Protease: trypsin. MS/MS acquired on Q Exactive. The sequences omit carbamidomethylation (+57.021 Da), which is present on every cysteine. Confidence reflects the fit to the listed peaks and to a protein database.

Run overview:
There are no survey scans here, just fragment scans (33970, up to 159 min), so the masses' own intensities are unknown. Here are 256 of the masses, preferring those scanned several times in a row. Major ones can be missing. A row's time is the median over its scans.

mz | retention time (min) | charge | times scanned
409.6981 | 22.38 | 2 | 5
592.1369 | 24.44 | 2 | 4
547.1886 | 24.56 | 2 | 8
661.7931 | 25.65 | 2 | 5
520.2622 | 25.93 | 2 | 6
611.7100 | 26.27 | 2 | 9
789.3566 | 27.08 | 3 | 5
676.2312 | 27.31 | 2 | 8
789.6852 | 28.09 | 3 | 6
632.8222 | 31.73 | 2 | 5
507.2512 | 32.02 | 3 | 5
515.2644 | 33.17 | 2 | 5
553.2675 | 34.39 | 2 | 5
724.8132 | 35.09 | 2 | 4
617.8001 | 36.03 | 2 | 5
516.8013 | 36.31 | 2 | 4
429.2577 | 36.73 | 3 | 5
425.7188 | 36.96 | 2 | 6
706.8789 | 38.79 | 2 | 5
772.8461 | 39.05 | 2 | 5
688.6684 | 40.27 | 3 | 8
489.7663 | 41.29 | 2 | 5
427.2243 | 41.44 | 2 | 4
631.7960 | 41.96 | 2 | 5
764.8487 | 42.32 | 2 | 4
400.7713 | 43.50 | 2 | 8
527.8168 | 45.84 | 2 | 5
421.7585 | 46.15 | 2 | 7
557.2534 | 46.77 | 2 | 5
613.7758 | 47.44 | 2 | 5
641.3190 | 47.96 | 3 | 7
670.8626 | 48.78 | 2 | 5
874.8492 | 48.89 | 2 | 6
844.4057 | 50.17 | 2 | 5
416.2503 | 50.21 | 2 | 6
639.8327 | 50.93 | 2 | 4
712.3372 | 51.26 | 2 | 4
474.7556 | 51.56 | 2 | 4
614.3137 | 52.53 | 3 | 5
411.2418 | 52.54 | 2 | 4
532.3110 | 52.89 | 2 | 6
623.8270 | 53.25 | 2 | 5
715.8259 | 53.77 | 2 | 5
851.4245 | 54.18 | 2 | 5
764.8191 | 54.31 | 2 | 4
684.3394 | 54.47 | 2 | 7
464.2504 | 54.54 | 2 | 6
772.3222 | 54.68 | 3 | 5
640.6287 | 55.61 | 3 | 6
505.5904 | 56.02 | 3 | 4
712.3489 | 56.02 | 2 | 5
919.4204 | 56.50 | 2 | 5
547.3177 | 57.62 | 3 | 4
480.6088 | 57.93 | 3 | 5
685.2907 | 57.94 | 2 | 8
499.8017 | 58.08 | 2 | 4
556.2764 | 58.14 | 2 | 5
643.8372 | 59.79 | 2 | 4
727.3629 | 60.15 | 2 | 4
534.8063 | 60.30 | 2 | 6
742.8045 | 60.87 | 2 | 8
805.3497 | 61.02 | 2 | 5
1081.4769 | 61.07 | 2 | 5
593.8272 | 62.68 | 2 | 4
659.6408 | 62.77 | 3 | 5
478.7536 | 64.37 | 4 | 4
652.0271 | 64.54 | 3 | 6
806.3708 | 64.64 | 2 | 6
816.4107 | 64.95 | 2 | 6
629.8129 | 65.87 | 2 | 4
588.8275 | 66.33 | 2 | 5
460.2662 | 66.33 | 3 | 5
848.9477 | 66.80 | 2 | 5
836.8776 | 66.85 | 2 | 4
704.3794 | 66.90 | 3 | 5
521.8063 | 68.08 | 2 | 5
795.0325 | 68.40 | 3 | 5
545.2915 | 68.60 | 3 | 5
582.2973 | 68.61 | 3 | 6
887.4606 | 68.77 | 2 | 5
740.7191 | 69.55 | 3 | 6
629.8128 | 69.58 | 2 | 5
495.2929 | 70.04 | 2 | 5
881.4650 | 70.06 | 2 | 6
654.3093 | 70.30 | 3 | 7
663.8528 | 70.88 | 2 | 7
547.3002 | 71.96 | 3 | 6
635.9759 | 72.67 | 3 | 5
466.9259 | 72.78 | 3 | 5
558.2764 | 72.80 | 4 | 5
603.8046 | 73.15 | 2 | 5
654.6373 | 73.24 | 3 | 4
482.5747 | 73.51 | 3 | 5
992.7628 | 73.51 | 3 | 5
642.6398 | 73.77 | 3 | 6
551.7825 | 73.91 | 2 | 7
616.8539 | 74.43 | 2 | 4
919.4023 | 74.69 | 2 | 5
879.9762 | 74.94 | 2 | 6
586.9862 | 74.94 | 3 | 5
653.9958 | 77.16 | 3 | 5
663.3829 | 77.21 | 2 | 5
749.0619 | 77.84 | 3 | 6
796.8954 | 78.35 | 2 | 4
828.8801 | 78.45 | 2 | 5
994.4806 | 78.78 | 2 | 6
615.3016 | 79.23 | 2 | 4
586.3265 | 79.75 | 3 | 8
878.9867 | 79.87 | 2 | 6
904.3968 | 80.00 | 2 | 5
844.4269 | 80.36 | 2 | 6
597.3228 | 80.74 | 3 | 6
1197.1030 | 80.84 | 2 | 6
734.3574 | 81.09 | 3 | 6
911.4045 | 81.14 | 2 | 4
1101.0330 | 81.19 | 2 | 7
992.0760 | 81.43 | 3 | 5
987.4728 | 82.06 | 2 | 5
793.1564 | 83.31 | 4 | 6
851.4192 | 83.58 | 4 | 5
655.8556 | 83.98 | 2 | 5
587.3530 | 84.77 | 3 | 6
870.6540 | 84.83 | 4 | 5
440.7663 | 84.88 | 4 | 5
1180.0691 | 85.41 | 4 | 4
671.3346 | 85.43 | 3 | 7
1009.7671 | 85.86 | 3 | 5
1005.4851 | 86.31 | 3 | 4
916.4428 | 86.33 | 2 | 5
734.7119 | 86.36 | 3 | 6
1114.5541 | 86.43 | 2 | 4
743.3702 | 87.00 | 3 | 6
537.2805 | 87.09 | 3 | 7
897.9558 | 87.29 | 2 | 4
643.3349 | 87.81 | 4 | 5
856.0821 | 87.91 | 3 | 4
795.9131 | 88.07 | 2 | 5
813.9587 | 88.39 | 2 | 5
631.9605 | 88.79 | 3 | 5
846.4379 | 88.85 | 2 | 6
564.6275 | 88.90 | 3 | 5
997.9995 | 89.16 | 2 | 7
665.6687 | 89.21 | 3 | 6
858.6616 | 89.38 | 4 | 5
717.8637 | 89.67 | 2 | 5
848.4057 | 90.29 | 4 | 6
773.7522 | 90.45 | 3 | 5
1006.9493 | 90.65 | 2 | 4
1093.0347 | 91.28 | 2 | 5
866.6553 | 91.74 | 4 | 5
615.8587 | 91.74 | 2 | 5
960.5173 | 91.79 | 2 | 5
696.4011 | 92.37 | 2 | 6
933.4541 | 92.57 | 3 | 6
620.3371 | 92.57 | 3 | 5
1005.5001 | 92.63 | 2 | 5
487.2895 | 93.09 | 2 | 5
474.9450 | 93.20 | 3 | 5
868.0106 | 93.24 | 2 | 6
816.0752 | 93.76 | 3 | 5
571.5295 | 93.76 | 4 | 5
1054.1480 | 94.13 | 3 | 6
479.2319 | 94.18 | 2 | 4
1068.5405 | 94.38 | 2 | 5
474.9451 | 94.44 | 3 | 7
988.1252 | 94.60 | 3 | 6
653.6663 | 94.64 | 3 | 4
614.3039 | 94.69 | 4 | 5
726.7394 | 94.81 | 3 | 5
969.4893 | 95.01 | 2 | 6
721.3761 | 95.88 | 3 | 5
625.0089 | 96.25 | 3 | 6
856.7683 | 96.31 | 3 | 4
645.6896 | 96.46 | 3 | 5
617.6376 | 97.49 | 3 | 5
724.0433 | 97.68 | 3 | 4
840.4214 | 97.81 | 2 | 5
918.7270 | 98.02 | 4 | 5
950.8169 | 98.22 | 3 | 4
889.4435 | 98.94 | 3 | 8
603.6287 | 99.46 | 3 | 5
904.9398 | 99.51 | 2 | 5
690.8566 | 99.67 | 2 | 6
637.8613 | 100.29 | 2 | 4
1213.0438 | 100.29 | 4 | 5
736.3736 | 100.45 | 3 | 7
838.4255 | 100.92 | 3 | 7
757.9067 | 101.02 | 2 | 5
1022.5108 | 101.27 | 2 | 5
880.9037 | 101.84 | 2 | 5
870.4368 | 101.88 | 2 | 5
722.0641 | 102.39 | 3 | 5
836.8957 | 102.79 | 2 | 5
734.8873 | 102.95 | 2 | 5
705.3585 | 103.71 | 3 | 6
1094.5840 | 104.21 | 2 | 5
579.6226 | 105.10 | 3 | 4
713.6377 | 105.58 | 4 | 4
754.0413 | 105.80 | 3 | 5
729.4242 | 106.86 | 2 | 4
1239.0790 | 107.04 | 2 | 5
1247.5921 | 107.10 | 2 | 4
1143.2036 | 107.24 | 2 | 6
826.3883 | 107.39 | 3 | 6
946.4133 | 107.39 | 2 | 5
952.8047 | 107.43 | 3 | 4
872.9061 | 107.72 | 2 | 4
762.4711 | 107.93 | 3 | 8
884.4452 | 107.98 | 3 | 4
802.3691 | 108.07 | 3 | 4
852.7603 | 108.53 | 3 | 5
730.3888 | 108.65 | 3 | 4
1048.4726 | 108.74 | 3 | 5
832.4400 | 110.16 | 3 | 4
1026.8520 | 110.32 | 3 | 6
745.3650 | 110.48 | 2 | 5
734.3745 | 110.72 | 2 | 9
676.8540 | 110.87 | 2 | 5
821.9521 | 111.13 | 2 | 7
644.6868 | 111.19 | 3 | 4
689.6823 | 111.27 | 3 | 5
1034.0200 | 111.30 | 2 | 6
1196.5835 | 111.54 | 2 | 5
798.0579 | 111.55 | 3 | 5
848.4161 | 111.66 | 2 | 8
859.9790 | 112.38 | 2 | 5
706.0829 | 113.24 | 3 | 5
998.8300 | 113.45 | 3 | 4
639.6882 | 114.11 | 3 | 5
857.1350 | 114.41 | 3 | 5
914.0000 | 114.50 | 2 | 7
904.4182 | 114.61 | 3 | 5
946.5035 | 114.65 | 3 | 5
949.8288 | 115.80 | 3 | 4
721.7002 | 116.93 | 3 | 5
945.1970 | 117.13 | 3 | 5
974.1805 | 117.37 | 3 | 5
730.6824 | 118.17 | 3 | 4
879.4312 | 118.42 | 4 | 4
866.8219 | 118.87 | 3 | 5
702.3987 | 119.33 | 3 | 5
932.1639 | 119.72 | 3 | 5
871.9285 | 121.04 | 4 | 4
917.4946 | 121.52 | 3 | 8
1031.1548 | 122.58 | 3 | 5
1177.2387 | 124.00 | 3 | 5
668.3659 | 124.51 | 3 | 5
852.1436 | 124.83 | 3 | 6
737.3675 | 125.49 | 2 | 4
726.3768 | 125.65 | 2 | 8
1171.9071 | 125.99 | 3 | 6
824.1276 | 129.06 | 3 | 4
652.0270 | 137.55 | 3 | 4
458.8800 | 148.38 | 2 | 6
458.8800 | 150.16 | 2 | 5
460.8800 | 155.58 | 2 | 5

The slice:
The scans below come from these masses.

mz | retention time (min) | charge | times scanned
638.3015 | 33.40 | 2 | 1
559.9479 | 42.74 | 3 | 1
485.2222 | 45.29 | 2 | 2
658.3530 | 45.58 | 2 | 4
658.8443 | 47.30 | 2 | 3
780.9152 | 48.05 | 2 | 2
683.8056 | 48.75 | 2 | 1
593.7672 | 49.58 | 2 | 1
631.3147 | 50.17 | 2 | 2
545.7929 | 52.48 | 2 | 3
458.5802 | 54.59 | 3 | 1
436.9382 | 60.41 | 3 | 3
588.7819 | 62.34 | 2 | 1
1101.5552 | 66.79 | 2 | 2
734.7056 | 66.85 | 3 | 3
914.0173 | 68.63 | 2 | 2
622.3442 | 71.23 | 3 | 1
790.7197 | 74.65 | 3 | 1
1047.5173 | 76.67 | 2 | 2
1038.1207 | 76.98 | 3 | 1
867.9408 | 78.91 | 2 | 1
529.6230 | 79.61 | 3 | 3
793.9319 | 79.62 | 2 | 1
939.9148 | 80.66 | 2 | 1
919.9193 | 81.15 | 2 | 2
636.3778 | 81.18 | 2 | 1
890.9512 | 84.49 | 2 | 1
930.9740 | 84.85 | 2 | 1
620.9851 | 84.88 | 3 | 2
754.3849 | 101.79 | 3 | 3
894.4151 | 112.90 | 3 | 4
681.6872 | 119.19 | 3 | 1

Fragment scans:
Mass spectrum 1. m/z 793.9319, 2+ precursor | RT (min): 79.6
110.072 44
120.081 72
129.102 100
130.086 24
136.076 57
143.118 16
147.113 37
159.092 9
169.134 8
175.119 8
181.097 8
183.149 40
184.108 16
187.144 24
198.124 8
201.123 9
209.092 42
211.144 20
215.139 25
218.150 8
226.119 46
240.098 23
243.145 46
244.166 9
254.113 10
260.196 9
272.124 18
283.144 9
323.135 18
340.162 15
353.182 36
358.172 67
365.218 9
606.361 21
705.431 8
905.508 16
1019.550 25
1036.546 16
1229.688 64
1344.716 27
Proposed peptide: NKDPINEAVAGLFAK - 99%
Identified fragments:
m/z 120.08: Imm-F
m/z 129.10: y1-H2O
m/z 130.09: y1-NH3
m/z 147.11: y1
m/z 183.15: int PI-CO
m/z 201.12: y2-NH3
m/z 211.14: int PI
m/z 218.15: y2
m/z 226.12: b2-NH3
m/z 243.15: b2
m/z 340.16: b3-H2O
m/z 358.17: b3
m/z 365.22: y3
m/z 606.36: y6
m/z 705.43: y7
m/z 905.51: y9
m/z 1019.55: y10
m/z 1229.69: y12
m/z 1344.72: y13

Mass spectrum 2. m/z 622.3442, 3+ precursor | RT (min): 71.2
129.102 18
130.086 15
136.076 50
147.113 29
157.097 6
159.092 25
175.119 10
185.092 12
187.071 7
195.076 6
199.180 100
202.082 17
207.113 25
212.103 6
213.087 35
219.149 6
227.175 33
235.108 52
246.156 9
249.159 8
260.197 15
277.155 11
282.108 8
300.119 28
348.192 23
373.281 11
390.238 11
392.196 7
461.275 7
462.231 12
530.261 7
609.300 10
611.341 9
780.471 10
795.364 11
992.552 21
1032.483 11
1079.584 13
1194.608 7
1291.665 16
Proposed peptide: IIYALPDSPDGNHVLLK - 99%
Identified fragments:
m/z 129.10: y1-H2O
m/z 130.09: y1-NH3
m/z 136.08: Imm-Y
m/z 147.11: y1
m/z 157.10: int SP-CO
m/z 185.09: int SP
m/z 199.18: a2
m/z 207.11: int YA-CO
m/z 213.09: int PD
m/z 227.18: b2
m/z 235.11: int YA
m/z 249.16: int IY-CO
m/z 260.20: y2
m/z 277.16: int IY
m/z 282.11: int PDS-H2O
m/z 300.12: int PDS
m/z 348.19: int IYA
m/z 373.28: y3
m/z 390.24: b3
m/z 461.28: b4
m/z 780.47: y7
m/z 992.55: y9
m/z 1079.58: y10
m/z 1194.61: y11
m/z 1291.67: y12

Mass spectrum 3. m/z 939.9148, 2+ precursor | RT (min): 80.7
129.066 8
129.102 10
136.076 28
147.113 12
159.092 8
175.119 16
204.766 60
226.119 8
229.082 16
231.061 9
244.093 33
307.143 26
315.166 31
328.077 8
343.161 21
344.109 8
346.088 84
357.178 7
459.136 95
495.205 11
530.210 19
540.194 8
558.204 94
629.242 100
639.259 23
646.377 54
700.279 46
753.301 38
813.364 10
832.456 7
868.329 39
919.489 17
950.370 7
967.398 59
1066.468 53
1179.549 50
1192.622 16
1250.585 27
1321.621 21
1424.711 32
Proposed peptide: (+42.01)-ADDDVAALVVDNGSGMCK - 99%
Identified fragments:
m/z 129.10: y1-H2O
m/z 147.11: y1
m/z 229.08: b2
m/z 231.06: int DD
m/z 307.14: y2
m/z 344.11: b3
m/z 346.09: int DDD
m/z 357.18: int DVAA
m/z 459.14: b4
m/z 495.21: y4
m/z 530.21: a5
m/z 540.19: b5-H2O
m/z 558.20: b5
m/z 629.24: b6
m/z 639.26: y6
m/z 700.28: b7
m/z 753.30: y7
m/z 813.36: b8
m/z 868.33: y8
m/z 950.37: y9-NH3
m/z 967.40: y9
m/z 1066.47: y10
m/z 1179.55: y11
m/z 1250.59: y12
m/z 1321.62: y13

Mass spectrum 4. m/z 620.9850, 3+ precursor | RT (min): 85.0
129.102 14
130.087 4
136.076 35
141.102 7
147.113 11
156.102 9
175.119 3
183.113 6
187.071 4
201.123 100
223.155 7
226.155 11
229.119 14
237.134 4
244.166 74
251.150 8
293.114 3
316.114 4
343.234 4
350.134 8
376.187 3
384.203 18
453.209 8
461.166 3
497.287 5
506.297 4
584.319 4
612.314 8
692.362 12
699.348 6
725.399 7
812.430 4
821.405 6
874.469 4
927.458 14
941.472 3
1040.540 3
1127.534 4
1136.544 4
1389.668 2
Proposed peptide: DIFVHISDIEGEYVPK - 99%
Identified fragments:
m/z 129.10: y1-H2O
m/z 130.09: y1-NH3
m/z 136.08: Imm-Y
m/z 147.11: y1
m/z 187.07: int EG
m/z 201.12: a2
m/z 223.16: int HI-CO
m/z 226.16: y2-H2O
m/z 229.12: b2
m/z 237.13: int VH
m/z 244.17: y2
m/z 251.15: int HI
m/z 293.11: int EY
m/z 316.11: int EGE
m/z 343.23: y3
m/z 350.13: int GEY
m/z 376.19: b3
m/z 384.20: int FVH
m/z 453.21: int HISD
m/z 497.29: int IFVH
m/z 506.30: y4
m/z 584.32: a5
m/z 612.31: b5
m/z 692.36: y6
m/z 725.40: b6
m/z 812.43: b7
m/z 821.41: y7
m/z 927.46: b8
m/z 1040.54: b9
m/z 1136.54: y10

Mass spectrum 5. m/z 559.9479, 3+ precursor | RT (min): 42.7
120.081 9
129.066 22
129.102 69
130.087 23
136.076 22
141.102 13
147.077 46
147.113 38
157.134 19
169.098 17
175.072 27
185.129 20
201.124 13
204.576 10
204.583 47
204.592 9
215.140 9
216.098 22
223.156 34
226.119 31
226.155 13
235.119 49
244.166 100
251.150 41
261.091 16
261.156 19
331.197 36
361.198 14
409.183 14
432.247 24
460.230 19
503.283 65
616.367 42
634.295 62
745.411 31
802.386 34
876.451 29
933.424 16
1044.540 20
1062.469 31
Proposed peptide: SSPHPQPAMEIATSPK - 99%
Identified fragments:
m/z 129.10: y1-H2O
m/z 130.09: y1-NH3
m/z 141.10: int PA-CO
m/z 147.08: a2
m/z 147.11: y1
m/z 157.13: int IA-CO
m/z 169.10: int PA
m/z 175.07: b2
m/z 185.13: int IA
m/z 226.12: int PQ
m/z 226.16: y2-H2O
m/z 235.12: int PH
m/z 244.17: y2
m/z 261.09: int ME
m/z 331.20: y3
m/z 409.18: b4
m/z 432.25: y4
m/z 460.23: int PHPQ
m/z 503.28: y5
m/z 616.37: y6
m/z 634.30: b6
m/z 745.41: y7
m/z 802.39: b8
m/z 876.45: y8
m/z 933.42: b9
m/z 1044.54: y10
m/z 1062.47: b10

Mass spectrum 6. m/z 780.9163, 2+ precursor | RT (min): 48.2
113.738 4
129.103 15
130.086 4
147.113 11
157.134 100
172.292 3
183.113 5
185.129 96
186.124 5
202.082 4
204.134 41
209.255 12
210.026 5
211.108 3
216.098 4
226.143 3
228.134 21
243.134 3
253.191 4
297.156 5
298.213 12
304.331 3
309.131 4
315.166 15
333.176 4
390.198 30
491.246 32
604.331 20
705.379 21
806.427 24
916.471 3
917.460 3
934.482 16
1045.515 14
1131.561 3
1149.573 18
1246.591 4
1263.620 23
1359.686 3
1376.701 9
Proposed peptide: AILNSQQTTLTGEGK - 75%
Identified fragments:
m/z 129.10: y1-H2O
m/z 130.09: y1-NH3
m/z 147.11: y1
m/z 157.13: a2
m/z 185.13: b2
m/z 186.12: y2-H2O
m/z 202.08: int NS
m/z 204.13: y2
m/z 216.10: int SQ
m/z 228.13: int LN
m/z 298.21: b3
m/z 315.17: y3-H2O
m/z 333.18: y3
m/z 390.20: y4
m/z 491.25: y5
m/z 604.33: y6
m/z 705.38: y7
m/z 806.43: y8
m/z 916.47: y9-H2O
m/z 917.46: y9-NH3
m/z 934.48: y9
m/z 1045.52: y10-NH3
m/z 1131.56: y11-H2O
m/z 1149.57: y11
m/z 1246.59: y12-NH3
m/z 1263.62: y12
m/z 1359.69: y13-NH3
m/z 1376.70: y13

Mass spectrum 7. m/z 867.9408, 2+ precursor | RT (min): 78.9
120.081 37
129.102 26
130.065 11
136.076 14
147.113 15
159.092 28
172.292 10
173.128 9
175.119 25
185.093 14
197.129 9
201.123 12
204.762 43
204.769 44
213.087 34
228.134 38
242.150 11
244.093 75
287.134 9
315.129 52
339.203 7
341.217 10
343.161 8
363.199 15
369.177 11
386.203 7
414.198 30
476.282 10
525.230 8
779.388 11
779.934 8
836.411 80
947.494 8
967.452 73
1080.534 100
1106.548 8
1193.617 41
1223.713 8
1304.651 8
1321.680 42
Proposed peptide: ADGAVQLLMGSSEITSR - 99%
Identified fragments:
m/z 175.12: y1
m/z 228.13: int VQ
m/z 242.15: int QL
m/z 244.09: b3
m/z 287.13: a4
m/z 315.13: b4
m/z 341.22: int VQL
m/z 343.16: int DGAV
m/z 363.20: y3
m/z 386.20: a5
m/z 414.20: b5
m/z 476.28: y4
m/z 525.23: b6-NH3
m/z 779.39: y7
m/z 836.41: y8
m/z 967.45: y9
m/z 1080.53: y10
m/z 1193.62: y11
m/z 1304.65: y12-NH3
m/z 1321.68: y12

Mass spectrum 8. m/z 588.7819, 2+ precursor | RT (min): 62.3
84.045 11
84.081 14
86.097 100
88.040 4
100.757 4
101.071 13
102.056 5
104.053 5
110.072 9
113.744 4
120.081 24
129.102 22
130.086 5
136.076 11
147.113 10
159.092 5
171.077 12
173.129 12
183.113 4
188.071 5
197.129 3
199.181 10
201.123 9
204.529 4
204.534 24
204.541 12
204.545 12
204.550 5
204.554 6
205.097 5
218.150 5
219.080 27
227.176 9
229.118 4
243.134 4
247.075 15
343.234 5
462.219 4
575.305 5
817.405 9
Proposed peptide: DMINQLEDAK - 99%
Identified fragments:
m/z 84.05: Imm-E-H2O
m/z 84.08: Imm-K-NH3
m/z 86.10: Imm-L/I
m/z 88.04: a1
m/z 101.07: Imm-Q
m/z 102.06: Imm-E
m/z 104.05: Imm-M
m/z 129.10: y1-H2O
m/z 130.09: y1-NH3
m/z 147.11: y1
m/z 201.12: y2-NH3
m/z 218.15: y2
m/z 219.08: a2
m/z 243.13: int LE
m/z 247.08: b2
m/z 462.22: y4
m/z 575.31: y5
m/z 817.41: y7

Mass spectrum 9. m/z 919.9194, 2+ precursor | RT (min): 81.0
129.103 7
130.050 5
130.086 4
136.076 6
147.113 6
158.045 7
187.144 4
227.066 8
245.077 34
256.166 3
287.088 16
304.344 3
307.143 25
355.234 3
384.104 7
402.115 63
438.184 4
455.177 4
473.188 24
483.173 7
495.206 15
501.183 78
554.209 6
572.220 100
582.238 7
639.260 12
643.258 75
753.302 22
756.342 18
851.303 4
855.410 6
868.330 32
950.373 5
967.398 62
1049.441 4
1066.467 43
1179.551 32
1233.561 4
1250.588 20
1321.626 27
Proposed peptide: ADDDVAALVVDNGSGMCK isolated at M+2 - 90%
Identified fragments:
m/z 129.10: y1-H2O
m/z 130.09: y1-NH3
m/z 147.11: y1
m/z 256.17: int AAL
m/z 307.14: y2
m/z 355.23: int VAAL
m/z 438.18: y3
m/z 495.21: y4
m/z 582.24: y5
m/z 639.26: y6
m/z 753.30: y7
m/z 851.30: y8-NH3
m/z 868.33: y8
m/z 950.37: y9-NH3
m/z 967.40: y9
m/z 1049.44: y10-NH3
m/z 1066.47: y10
m/z 1179.55: y11
m/z 1233.56: y12-NH3
m/z 1250.59: y12
m/z 1321.63: y13

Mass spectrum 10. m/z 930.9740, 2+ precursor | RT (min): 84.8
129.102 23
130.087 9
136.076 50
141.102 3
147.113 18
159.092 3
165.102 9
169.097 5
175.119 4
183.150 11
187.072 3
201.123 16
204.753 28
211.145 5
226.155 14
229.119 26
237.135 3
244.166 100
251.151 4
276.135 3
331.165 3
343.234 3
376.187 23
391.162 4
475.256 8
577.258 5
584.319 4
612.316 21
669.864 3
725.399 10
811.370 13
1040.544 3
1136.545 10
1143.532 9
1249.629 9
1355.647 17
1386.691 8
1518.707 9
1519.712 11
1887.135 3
The same neutral mass as scan 4, at another charge and at about the same time. The peaks in common include that scan's b3, b5, b6, b9, y1, y2, y3 and y10.
Proposed peptide: DIFVHISDIEGEYVPK - 99%
Identified fragments:
m/z 129.10: y1-H2O
m/z 130.09: y1-NH3
m/z 136.08: Imm-Y
m/z 147.11: y1
m/z 187.07: int EG
m/z 201.12: a2
m/z 226.16: y2-H2O
m/z 229.12: b2
m/z 237.14: int VH
m/z 244.17: y2
m/z 251.15: int HI
m/z 343.23: y3
m/z 376.19: b3
m/z 475.26: b4
m/z 584.32: a5
m/z 612.32: b5
m/z 725.40: b6
m/z 1040.54: b9
m/z 1136.55: y10
m/z 1249.63: y11
m/z 1355.65: b12
m/z 1386.69: y12
m/z 1518.71: b13
m/z 1519.71: b13 isotope

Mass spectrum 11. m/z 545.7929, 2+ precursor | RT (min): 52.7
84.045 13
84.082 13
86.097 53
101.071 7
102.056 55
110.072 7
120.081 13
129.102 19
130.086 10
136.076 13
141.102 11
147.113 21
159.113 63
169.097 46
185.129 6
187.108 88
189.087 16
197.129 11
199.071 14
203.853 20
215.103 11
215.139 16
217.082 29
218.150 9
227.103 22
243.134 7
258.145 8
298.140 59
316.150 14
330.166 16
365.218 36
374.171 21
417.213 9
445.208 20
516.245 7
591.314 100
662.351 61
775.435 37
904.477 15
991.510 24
Proposed peptide: VSEIAPEFAK - 99%
Identified fragments:
m/z 84.05: Imm-E-H2O
m/z 84.08: Imm-K-NH3
m/z 86.10: Imm-L/I
m/z 102.06: Imm-E
m/z 120.08: Imm-F
m/z 129.10: y1-H2O
m/z 130.09: y1-NH3
m/z 147.11: y1
m/z 159.11: a2
m/z 169.10: b2-H2O
m/z 185.13: int IA
m/z 187.11: b2
m/z 189.09: int SE-CO
m/z 199.07: int SE-H2O
m/z 215.14: int EI-CO
m/z 217.08: int SE
m/z 218.15: y2
m/z 227.10: int PE
m/z 243.13: int EI
m/z 298.14: b3-H2O
m/z 316.15: b3
m/z 330.17: int SEI
m/z 365.22: y3
m/z 374.17: int PEF
m/z 445.21: int APEF
m/z 591.31: y5
m/z 662.35: y6
m/z 775.44: y7
m/z 904.48: y8
m/z 991.51: y9

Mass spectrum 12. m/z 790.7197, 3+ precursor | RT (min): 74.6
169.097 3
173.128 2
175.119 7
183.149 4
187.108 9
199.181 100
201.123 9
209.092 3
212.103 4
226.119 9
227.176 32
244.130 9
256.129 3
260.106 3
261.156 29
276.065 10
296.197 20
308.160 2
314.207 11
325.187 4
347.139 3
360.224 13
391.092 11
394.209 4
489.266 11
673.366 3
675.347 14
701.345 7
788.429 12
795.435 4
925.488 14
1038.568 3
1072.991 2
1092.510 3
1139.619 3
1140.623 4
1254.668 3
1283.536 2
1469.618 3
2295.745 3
Proposed peptide: IISVCDDGEQNTIHLWEVNK - 99%
Identified fragments:
m/z 169.10: int SV-H2O
m/z 173.13: int IS-CO
m/z 187.11: int SV
m/z 199.18: a2
m/z 201.12: int IS
m/z 227.18: b2
m/z 244.13: y2-NH3
m/z 260.11: int VC
m/z 261.16: y2
m/z 276.07: int CD
m/z 296.20: b3-H2O
m/z 314.21: b3
m/z 347.14: int SVC
m/z 360.22: y3
m/z 391.09: int CDD
m/z 489.27: y4
m/z 675.35: y5
m/z 788.43: y6
m/z 925.49: y7
m/z 1038.57: y8
m/z 1139.62: y9

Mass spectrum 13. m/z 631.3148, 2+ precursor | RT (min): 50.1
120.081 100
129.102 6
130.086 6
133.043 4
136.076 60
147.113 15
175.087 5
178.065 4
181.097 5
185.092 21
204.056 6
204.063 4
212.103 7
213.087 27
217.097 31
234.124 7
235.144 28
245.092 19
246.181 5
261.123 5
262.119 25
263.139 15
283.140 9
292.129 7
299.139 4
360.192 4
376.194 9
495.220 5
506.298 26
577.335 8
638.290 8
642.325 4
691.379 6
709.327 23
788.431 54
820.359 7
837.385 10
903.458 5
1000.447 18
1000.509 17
Proposed peptide: FNPDPNAPYVK - 99%
Identified fragments:
m/z 120.08: Imm-F
m/z 129.10: y1-H2O
m/z 130.09: y1-NH3
m/z 136.08: Imm-Y
m/z 147.11: y1
m/z 185.09: int PD-CO
m/z 212.10: int NP
m/z 213.09: int PD
m/z 234.12: a2
m/z 245.09: b2-NH3
m/z 246.18: y2
m/z 261.12: int PY
m/z 262.12: b2
m/z 283.14: int PNA
m/z 360.19: int PYV
m/z 495.22: int PDPNA
m/z 506.30: y4
m/z 577.34: y5
m/z 642.33: int PNAPYV
m/z 691.38: y6
m/z 788.43: y7
m/z 903.46: y8
m/z 1000.51: y9
Likely interfering peptide: VYYQAFDSNR, charge 2, m/z 631.79; its peaks: b2 263.14, y3 376.19, y5 638.29, y6 709.33, y7 837.39, y8 1000.45

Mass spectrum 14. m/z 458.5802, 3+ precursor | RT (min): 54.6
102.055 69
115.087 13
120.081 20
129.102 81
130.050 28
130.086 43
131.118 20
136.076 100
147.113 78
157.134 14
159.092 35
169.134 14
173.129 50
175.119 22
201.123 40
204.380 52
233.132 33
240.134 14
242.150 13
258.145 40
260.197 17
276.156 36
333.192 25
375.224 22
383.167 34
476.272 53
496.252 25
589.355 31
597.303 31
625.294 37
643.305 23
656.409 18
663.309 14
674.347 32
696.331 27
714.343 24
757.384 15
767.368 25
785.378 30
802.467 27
Proposed peptide: EDRLEAALTVEK - 99%
Identified fragments:
m/z 102.06: a1
m/z 129.10: y1-H2O
m/z 130.09: y1-NH3
m/z 147.11: y1
m/z 173.13: int TV-CO
m/z 201.12: int TV
m/z 258.15: y2-H2O
m/z 276.16: y2
m/z 375.22: y3
m/z 383.17: b3-H2O
m/z 476.27: y4
m/z 496.25: b4-H2O
m/z 589.36: y5
m/z 625.29: b5-H2O
m/z 643.31: b5
m/z 696.33: b6-H2O
m/z 714.34: b6
m/z 757.38: a7
m/z 767.37: b7-H2O
m/z 785.38: b7

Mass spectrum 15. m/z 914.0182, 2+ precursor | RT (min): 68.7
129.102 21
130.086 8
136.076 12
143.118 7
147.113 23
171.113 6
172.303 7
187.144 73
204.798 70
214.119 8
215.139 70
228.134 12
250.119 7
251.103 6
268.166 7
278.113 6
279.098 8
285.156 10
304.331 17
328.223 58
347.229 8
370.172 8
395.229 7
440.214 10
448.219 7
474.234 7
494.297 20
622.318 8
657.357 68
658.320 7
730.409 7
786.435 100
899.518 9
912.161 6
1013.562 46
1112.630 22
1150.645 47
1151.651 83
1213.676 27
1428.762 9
Proposed peptide: TILASQTVNIPENVTVK - 99%
Identified fragments:
m/z 129.10: y1-H2O
m/z 130.09: y1-NH3
m/z 147.11: y1
m/z 187.14: a2
m/z 214.12: int VN
m/z 215.14: b2
m/z 228.13: int NI
m/z 328.22: b3
m/z 347.23: y3
m/z 440.21: int PENV
m/z 786.44: y7
m/z 899.52: y8
m/z 1013.56: y9
m/z 1112.63: y10
m/z 1213.68: y11
m/z 1428.76: y13

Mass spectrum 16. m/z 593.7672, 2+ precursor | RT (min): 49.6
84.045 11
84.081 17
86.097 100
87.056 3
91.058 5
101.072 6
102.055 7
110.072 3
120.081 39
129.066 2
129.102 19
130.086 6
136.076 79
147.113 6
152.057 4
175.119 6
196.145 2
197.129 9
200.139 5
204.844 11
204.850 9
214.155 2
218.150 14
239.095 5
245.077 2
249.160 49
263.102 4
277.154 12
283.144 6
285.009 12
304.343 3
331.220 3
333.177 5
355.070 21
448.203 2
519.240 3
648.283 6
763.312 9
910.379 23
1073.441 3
Proposed peptide: IYFDEADDAK - 99%
Identified fragments:
m/z 84.05: Imm-E-H2O
m/z 84.08: Imm-K-NH3
m/z 86.10: Imm-L/I
m/z 102.06: Imm-E
m/z 120.08: Imm-F
m/z 129.10: y1-H2O
m/z 130.09: y1-NH3
m/z 136.08: Imm-Y
m/z 147.11: y1
m/z 200.14: y2-H2O
m/z 218.15: y2
m/z 245.08: int DE
m/z 249.16: a2
m/z 263.10: int FD
m/z 277.15: b2
m/z 333.18: y3
m/z 448.20: y4
m/z 519.24: y5
m/z 648.28: y6
m/z 763.31: y7
m/z 910.38: y8
m/z 1073.44: y9

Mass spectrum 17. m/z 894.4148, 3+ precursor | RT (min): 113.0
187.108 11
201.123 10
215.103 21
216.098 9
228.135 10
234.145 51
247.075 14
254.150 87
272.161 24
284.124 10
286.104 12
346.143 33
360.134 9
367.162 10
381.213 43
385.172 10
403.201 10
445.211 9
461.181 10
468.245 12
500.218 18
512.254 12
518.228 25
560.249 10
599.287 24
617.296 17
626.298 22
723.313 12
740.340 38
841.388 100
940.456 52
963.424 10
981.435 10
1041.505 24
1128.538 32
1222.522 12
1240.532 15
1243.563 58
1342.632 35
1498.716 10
Proposed peptide: none found

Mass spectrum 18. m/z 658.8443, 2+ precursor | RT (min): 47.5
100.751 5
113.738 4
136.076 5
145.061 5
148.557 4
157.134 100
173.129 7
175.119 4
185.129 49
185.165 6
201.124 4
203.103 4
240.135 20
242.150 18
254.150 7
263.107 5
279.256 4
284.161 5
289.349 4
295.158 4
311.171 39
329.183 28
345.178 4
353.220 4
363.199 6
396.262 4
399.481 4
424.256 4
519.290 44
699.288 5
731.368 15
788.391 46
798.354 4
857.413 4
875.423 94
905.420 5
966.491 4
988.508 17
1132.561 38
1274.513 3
Proposed peptide: AIGSISGPN(+0.98)GVTSR - 99%
Identified fragments:
m/z 145.06: int GS
m/z 157.13: a2
m/z 173.13: int SI-CO
m/z 175.12: y1
m/z 185.13: b2
m/z 201.12: int SI
m/z 242.15: b3
m/z 311.17: b4-H2O
m/z 329.18: b4
m/z 345.18: int GSIS
m/z 363.20: y3
m/z 424.26: b5-H2O
m/z 519.29: y5
m/z 731.37: y7
m/z 788.39: y8
m/z 857.41: y9-H2O
m/z 875.42: y9
m/z 988.51: y10
m/z 1132.56: y12

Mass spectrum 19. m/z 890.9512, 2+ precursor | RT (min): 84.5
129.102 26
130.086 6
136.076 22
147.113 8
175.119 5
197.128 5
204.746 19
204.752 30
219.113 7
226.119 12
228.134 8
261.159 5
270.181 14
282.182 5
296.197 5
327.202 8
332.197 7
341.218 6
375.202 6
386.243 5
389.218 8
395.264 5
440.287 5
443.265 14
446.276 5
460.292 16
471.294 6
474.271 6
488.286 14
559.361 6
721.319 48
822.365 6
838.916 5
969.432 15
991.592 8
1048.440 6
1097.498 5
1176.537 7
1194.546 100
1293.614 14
Proposed peptide: GVLFAVPGAFTPTCSEK - 98%
Identified fragments:
m/z 129.10: a2
m/z 130.09: y1-NH3
m/z 147.11: y1
m/z 197.13: int VP
m/z 219.11: int FA
m/z 226.12: int PGA
m/z 261.16: int LF
m/z 270.18: b3
m/z 332.20: int LFA
m/z 460.29: a5
m/z 488.29: b5
m/z 721.32: y6
m/z 822.37: y7
m/z 969.43: y8
m/z 1097.50: y10
m/z 1176.54: y11-H2O
m/z 1194.55: y11
m/z 1293.61: y12

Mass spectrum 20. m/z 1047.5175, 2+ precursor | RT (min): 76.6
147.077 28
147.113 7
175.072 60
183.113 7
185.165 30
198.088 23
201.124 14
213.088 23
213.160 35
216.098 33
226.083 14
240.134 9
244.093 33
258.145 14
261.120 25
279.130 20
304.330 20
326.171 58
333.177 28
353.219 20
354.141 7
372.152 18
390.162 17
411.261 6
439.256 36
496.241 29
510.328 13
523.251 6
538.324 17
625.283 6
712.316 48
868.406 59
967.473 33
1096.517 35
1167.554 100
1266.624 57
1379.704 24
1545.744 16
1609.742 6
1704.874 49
Proposed peptide: SSSQPDLLVAEVGVSEYGEK - 99%
Identified fragments:
m/z 147.08: a2
m/z 147.11: y1
m/z 175.07: b2
m/z 185.17: int LV-CO
m/z 198.09: int SQ-H2O
m/z 213.09: int PD
m/z 213.16: int LV
m/z 216.10: int SQ
m/z 244.09: b3-H2O
m/z 258.15: y2-H2O
m/z 326.17: int PDL
m/z 333.18: y3
m/z 372.15: b4-H2O
m/z 390.16: b4
m/z 439.26: int PDLL
m/z 496.24: y4
m/z 538.32: int PDLLV
m/z 625.28: y5
m/z 712.32: y6
m/z 868.41: y8
m/z 967.47: y9
m/z 1096.52: y10
m/z 1167.55: y11
m/z 1266.62: y12
m/z 1379.70: y13
m/z 1704.87: y16

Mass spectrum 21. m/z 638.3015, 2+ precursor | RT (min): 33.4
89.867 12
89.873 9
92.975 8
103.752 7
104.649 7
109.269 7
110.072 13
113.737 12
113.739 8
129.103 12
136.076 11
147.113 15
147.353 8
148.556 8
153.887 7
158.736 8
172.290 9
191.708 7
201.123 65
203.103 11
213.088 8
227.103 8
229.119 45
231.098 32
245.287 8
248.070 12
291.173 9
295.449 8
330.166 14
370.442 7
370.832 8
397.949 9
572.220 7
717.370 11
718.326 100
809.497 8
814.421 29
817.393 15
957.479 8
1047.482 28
Proposed peptide: VETEVPEETDK - 98%
Identified fragments:
m/z 129.10: y1-H2O
m/z 147.11: y1
m/z 201.12: a2
m/z 203.10: int ET-CO
m/z 213.09: int ET-H2O
m/z 227.10: int PE
m/z 229.12: b2
m/z 231.10: int ET
m/z 330.17: b3
m/z 572.22: int PEETD
m/z 718.33: y6
m/z 817.39: y7
m/z 1047.48: y9

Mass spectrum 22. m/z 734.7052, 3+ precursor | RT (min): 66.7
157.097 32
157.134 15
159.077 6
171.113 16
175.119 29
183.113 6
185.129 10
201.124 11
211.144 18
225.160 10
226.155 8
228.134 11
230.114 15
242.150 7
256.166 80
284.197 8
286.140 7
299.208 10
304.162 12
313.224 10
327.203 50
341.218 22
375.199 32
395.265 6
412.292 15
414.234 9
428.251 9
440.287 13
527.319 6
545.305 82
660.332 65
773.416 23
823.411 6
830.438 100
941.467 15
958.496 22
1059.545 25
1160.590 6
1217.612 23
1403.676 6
Proposed peptide: GVVSLAGTNGEGTTQGLDGLAER - 99%
Identified fragments:
m/z 157.10: b2
m/z 157.13: int LA-CO
m/z 159.08: int GT
m/z 171.11: int GL
m/z 175.12: y1
m/z 183.11: int SL-H2O
m/z 185.13: int LA
m/z 201.12: int SL
m/z 230.11: int TQ
m/z 242.15: int LAG
m/z 256.17: b3
m/z 286.14: int GLD
m/z 304.16: y2
m/z 375.20: y3
m/z 527.32: b6
m/z 545.31: y5
m/z 660.33: y6
m/z 773.42: y7
m/z 830.44: y8
m/z 941.47: y9-NH3
m/z 958.50: y9
m/z 1059.55: y10
m/z 1160.59: y11
m/z 1217.61: y12
m/z 1403.68: y14

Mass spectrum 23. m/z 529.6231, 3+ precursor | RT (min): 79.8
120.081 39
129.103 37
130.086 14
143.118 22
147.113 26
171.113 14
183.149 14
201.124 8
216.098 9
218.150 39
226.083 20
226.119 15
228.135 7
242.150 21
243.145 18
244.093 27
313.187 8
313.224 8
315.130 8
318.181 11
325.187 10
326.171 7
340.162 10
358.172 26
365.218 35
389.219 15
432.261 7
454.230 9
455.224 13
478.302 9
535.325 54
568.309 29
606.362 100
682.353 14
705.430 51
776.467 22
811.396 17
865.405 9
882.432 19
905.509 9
Same neutral mass as scan 1, at another charge and at about the same time. Recurring here: that scan's b2, b3, y1, y2, y3, y6, y7 and y9.
Proposed peptide: NKDPINEAVAGLFAK - 99%
Identified fragments:
m/z 120.08: Imm-F
m/z 129.10: y1-H2O
m/z 130.09: y1-NH3
m/z 143.12: int AV-CO
m/z 147.11: y1
m/z 171.11: int AV
m/z 201.12: y2-NH3
m/z 216.10: int NE-CO
m/z 218.15: y2
m/z 226.08: int NE-H2O
m/z 226.12: b2-NH3
m/z 228.14: int IN
m/z 242.15: int AVA
m/z 243.15: b2
m/z 244.09: int NE
m/z 315.13: int NEA
m/z 318.18: int GLF
m/z 325.19: int PIN
m/z 326.17: int DPI
m/z 340.16: b3-H2O
m/z 358.17: b3
m/z 365.22: y3
m/z 389.22: int AGLF
m/z 454.23: int PINE
m/z 455.22: b4
m/z 478.30: y4
m/z 535.33: y5
m/z 568.31: b5
m/z 606.36: y6
m/z 682.35: b6
m/z 705.43: y7
m/z 776.47: y8
m/z 811.40: b7
m/z 865.41: b8-NH3
m/z 882.43: b8
m/z 905.51: y9

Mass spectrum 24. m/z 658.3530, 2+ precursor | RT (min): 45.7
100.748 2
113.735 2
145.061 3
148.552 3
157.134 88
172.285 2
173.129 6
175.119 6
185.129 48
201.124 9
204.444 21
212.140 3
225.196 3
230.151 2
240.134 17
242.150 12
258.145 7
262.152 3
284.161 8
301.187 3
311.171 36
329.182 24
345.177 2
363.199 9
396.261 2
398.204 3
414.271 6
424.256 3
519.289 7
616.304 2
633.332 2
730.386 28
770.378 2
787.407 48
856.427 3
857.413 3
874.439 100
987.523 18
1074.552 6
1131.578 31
Against scan 18, this peptide measures about 0.98 Da lighter. Shared peaks include scan 18's b2, b3, b4, y1, y3 and y5. Moved by the same mass: scan 18's y7 to 730.39, y8 to 787.41, y9 to 874.44, y10 to 987.52, y12 to 1131.58.
Proposed peptide: AIGSISGPNGVTSR - 99%
Identified fragments:
m/z 145.06: int GS
m/z 157.13: a2
m/z 173.13: int SI-CO
m/z 175.12: y1
m/z 185.13: b2
m/z 201.12: int SI
m/z 240.13: int IGS-H2O
m/z 242.15: b3
m/z 258.15: int IGS
m/z 262.15: y2
m/z 301.19: a4
m/z 311.17: b4-H2O
m/z 329.18: b4
m/z 345.18: int GSIS
m/z 363.20: y3
m/z 424.26: b5-H2O
m/z 519.29: y5
m/z 616.30: y6-NH3
m/z 633.33: y6
m/z 730.39: y7
m/z 770.38: y8-NH3
m/z 787.41: y8
m/z 856.43: y9-H2O
m/z 857.41: y9-NH3
m/z 874.44: y9
m/z 987.52: y10
m/z 1074.55: y11
m/z 1131.58: y12

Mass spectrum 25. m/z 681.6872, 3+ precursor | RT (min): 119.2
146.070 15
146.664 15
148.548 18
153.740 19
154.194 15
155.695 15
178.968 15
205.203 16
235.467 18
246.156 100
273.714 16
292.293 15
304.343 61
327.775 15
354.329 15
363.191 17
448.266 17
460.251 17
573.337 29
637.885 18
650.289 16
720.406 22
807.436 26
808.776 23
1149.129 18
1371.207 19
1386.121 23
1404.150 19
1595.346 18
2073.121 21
Proposed peptide: YEPLTTGDFLVSFLVDAR - 90%
Identified fragments:
m/z 246.16: y2
m/z 460.25: y4
m/z 573.34: y5
m/z 720.41: y6
m/z 807.44: y7

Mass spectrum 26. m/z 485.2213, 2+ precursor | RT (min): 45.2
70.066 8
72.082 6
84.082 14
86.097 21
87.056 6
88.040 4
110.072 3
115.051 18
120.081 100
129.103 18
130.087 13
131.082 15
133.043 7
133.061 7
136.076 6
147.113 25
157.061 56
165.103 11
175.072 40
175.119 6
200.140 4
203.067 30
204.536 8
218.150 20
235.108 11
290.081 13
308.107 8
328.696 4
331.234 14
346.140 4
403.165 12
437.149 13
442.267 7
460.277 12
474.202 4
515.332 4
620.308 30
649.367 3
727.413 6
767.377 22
Proposed peptide: SDFCELAK - 99%
Identified fragments:
m/z 84.08: Imm-K-NH3
m/z 86.10: Imm-L/I
m/z 88.04: Imm-D
m/z 120.08: Imm-F
m/z 129.10: y1-H2O
m/z 130.09: y1-NH3
m/z 133.04: Imm-C(cam)
m/z 147.11: y1
m/z 175.07: a2
m/z 200.14: y2-H2O
m/z 203.07: b2
m/z 218.15: y2
m/z 290.08: int CE
m/z 308.11: int FC
m/z 331.23: y3
m/z 403.17: int CEL
m/z 437.15: int FCE
m/z 442.27: y4-H2O
m/z 460.28: y4
m/z 474.20: int CELA
m/z 620.31: y5
m/z 767.38: y6

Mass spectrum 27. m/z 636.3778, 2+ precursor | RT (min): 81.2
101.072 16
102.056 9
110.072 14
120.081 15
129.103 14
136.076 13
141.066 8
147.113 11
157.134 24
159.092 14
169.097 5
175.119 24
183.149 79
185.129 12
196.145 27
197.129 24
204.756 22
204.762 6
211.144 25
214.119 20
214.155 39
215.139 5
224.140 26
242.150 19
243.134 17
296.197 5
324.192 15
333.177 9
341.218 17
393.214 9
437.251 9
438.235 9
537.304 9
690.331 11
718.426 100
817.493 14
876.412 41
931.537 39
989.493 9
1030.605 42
Proposed peptide: QLVNVPSFIVR - 99%
Identified fragments:
m/z 101.07: a1
m/z 120.08: Imm-F
m/z 175.12: y1
m/z 197.13: int VP
m/z 214.12: int VN
m/z 214.16: a2
m/z 224.14: b2-H2O
m/z 242.15: b2
m/z 324.19: b3-NH3
m/z 341.22: b3
m/z 437.25: b4-H2O
m/z 438.24: b4-NH3
m/z 537.30: b5-NH3
m/z 718.43: y6
m/z 817.49: y7
m/z 931.54: y8
m/z 1030.61: y9
Likely interfering peptide: LAPIWDELGEK, charge 2, m/z 635.84; its peaks: y1 147.11, b2 185.13, y3 333.18, y6 690.33, y7 876.41, y8 989.49

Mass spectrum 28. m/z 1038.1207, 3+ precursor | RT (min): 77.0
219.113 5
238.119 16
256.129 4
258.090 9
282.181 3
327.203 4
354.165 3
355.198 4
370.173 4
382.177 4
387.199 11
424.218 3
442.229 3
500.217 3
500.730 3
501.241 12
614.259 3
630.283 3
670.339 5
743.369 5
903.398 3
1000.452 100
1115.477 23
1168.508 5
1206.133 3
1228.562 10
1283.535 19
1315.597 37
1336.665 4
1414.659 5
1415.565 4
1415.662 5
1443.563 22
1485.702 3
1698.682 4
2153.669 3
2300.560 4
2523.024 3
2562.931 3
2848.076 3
Proposed peptide: FAYAWRDEEDCPSAVSLDPCLENPDR - 99%
Identified fragments:
m/z 219.11: b2
m/z 238.12: int PSA-H2O
m/z 256.13: int PSA
m/z 258.09: int CP
m/z 355.20: int PSAV
m/z 370.17: y3-NH3
m/z 382.18: b3
m/z 387.20: y3
m/z 442.23: int PSAVS
m/z 500.22: int PCLE
m/z 500.73: y8++
m/z 501.24: y4
m/z 614.26: int PCLEN
m/z 630.28: y5
m/z 743.37: y6
m/z 903.40: y7
m/z 1000.45: y8
m/z 1115.48: y9
m/z 1168.51: b9
m/z 1228.56: y10
m/z 1283.54: b10
m/z 1315.60: y11
m/z 1414.66: y12
m/z 1415.57: a11
m/z 1415.66: y12 isotope
m/z 1443.56: b11
m/z 1485.70: y13
m/z 1698.68: b14

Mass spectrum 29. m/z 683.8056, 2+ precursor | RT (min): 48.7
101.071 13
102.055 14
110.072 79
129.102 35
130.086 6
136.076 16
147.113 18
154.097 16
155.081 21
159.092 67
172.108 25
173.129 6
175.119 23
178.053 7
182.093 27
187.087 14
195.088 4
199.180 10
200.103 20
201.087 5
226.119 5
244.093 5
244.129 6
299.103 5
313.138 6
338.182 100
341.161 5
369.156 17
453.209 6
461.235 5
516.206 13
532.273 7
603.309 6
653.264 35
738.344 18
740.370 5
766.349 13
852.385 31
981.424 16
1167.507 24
Proposed peptide: QAWENGEVDYR - 99%
Identified fragments:
m/z 101.07: a1
m/z 102.06: Imm-E
m/z 136.08: Imm-Y
m/z 159.09: Imm-W
m/z 172.11: a2
m/z 175.12: y1
m/z 182.09: b2-H2O
m/z 200.10: b2
m/z 244.09: int EN
m/z 338.18: y2
m/z 341.16: y5++
m/z 369.16: b3-NH3
m/z 453.21: y3
m/z 738.34: y6
m/z 852.39: y7
m/z 981.42: y8
m/z 1167.51: y9
Likely interfering peptide: ERDDHLLLAENDKQEALHAAANEK, charge 4, m/z 683.34; its peaks: y1 147.11, y4 461.24, b4 516.21, y5 532.27, y6 603.31, b5 653.26, y7 740.37, b6 766.35

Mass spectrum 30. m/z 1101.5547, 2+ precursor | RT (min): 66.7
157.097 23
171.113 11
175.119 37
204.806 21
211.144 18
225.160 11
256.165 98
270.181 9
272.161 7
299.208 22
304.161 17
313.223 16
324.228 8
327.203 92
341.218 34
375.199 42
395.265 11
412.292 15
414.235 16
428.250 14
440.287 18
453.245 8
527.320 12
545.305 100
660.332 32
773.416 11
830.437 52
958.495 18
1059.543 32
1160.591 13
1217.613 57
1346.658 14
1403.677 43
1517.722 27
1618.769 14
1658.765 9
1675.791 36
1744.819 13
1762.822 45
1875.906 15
Same neutral mass as scan 22, at another charge and at about the same time. Shared peaks include scan 22's y6, y7, y8, y9, y10, y11, y12 and y14.
Proposed peptide: GVVSLAGTNGEGTTQGLDGLAER - 98%
Identified fragments:
m/z 157.10: b2
m/z 171.11: int GL
m/z 175.12: y1
m/z 256.17: b3
m/z 272.16: int SLA
m/z 304.16: y2
m/z 375.20: y3
m/z 527.32: b6
m/z 545.31: y5
m/z 660.33: y6
m/z 773.42: y7
m/z 830.44: y8
m/z 958.50: y9
m/z 1059.54: y10
m/z 1160.59: y11
m/z 1217.61: y12
m/z 1346.66: y13
m/z 1403.68: y14
m/z 1517.72: y15
m/z 1618.77: y16
m/z 1658.77: y17-NH3
m/z 1675.79: y17

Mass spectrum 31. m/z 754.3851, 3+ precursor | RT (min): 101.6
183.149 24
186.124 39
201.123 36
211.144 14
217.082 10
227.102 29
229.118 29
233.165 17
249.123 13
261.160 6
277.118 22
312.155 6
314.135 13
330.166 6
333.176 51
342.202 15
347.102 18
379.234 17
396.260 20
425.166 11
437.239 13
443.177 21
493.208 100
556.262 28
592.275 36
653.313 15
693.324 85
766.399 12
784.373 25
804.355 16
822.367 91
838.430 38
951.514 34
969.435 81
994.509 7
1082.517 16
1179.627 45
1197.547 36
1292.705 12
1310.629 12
Proposed peptide: GKPLPESEIIDLFETVCGEK - 99%
Identified fragments:
m/z 183.15: int PL-CO
m/z 186.12: b2
m/z 201.12: int TV
m/z 211.14: int PL
m/z 217.08: int ES
m/z 227.10: int PE
m/z 229.12: int ID
m/z 233.17: int LF-CO
m/z 249.12: int FE-CO
m/z 261.16: int LF
m/z 277.12: int FE
m/z 312.16: int SEI-H2O
m/z 314.14: int PES
m/z 330.17: int SEI
m/z 333.18: y3
m/z 342.20: int IID
m/z 347.10: int CGE
m/z 379.23: b4-NH3
m/z 396.26: b4
m/z 437.24: int PLPE
m/z 443.18: int PESE
m/z 493.21: y4
m/z 556.26: int PESEI
m/z 592.28: y5
m/z 653.31: int PLPESE
m/z 693.32: y6
m/z 804.36: y7-H2O
m/z 822.37: y7
m/z 838.43: b8
m/z 951.51: b9
m/z 969.44: y8
m/z 1082.52: y9
m/z 1179.63: b11
m/z 1197.55: y10
m/z 1292.71: b12
m/z 1310.63: y11

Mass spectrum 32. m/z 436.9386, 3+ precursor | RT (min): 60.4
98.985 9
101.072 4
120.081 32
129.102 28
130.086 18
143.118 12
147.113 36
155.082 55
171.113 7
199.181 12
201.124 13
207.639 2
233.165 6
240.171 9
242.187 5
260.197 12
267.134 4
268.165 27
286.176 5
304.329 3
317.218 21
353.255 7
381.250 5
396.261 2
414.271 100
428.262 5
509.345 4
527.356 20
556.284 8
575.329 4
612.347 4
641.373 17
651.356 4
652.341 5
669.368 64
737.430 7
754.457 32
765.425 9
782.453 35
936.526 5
Proposed peptide: ILRDNGIIPGIK - 99%
Identified fragments:
m/z 129.10: y1-H2O
m/z 130.09: y1-NH3
m/z 143.12: int GI-CO
m/z 147.11: y1
m/z 155.08: int PG
m/z 171.11: int GI
m/z 199.18: a2
m/z 207.64: y4++
m/z 242.19: y2-H2O
m/z 260.20: y2
m/z 268.17: int IPG
m/z 317.22: y3
m/z 381.25: int GIIP
m/z 396.26: y4-H2O
m/z 414.27: y4
m/z 527.36: y5
m/z 612.35: b5
m/z 641.37: a6
m/z 651.36: b6-H2O
m/z 652.34: b6-NH3
m/z 669.37: b6
m/z 754.46: a7
m/z 765.43: b7-NH3
m/z 782.45: b7

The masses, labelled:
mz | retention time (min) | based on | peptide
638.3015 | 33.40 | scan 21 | VETEVPEETDK
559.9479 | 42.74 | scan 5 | SSPHPQPAMEIATSPK
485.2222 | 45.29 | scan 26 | SDFCELAK
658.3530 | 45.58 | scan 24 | AIGSISGPNGVTSR
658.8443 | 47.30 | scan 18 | AIGSISGPN(+0.98)GVTSR
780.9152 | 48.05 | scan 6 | AILNSQQTTLTGEGK (uncertain)
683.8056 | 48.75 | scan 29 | QAWENGEVDYR
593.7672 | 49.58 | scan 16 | IYFDEADDAK
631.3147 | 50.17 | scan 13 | FNPDPNAPYVK
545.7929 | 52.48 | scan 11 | VSEIAPEFAK
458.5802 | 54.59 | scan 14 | EDRLEAALTVEK
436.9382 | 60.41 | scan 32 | ILRDNGIIPGIK
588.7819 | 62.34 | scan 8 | DMINQLEDAK
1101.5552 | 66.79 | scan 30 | GVVSLAGTNGEGTTQGLDGLAER
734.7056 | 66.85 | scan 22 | GVVSLAGTNGEGTTQGLDGLAER
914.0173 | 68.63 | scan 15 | TILASQTVNIPENVTVK
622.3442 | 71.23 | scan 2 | IIYALPDSPDGNHVLLK
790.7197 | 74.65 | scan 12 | IISVCDDGEQNTIHLWEVNK
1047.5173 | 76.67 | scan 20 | SSSQPDLLVAEVGVSEYGEK
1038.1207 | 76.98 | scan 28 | FAYAWRDEEDCPSAVSLDPCLENPDR
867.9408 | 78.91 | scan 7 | ADGAVQLLMGSSEITSR
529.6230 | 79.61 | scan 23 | NKDPINEAVAGLFAK
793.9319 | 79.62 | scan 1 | NKDPINEAVAGLFAK
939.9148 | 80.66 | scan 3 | (+42.01)-ADDDVAALVVDNGSGMCK
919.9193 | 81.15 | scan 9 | ADDDVAALVVDNGSGMCK isolated at M+2
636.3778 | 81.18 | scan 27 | QLVNVPSFIVR
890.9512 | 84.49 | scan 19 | GVLFAVPGAFTPTCSEK
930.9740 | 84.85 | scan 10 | DIFVHISDIEGEYVPK
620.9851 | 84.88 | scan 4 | DIFVHISDIEGEYVPK
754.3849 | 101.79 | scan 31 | GKPLPESEIIDLFETVCGEK
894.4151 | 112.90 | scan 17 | not assigned
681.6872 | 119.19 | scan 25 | YEPLTTGDFLVSFLVDAR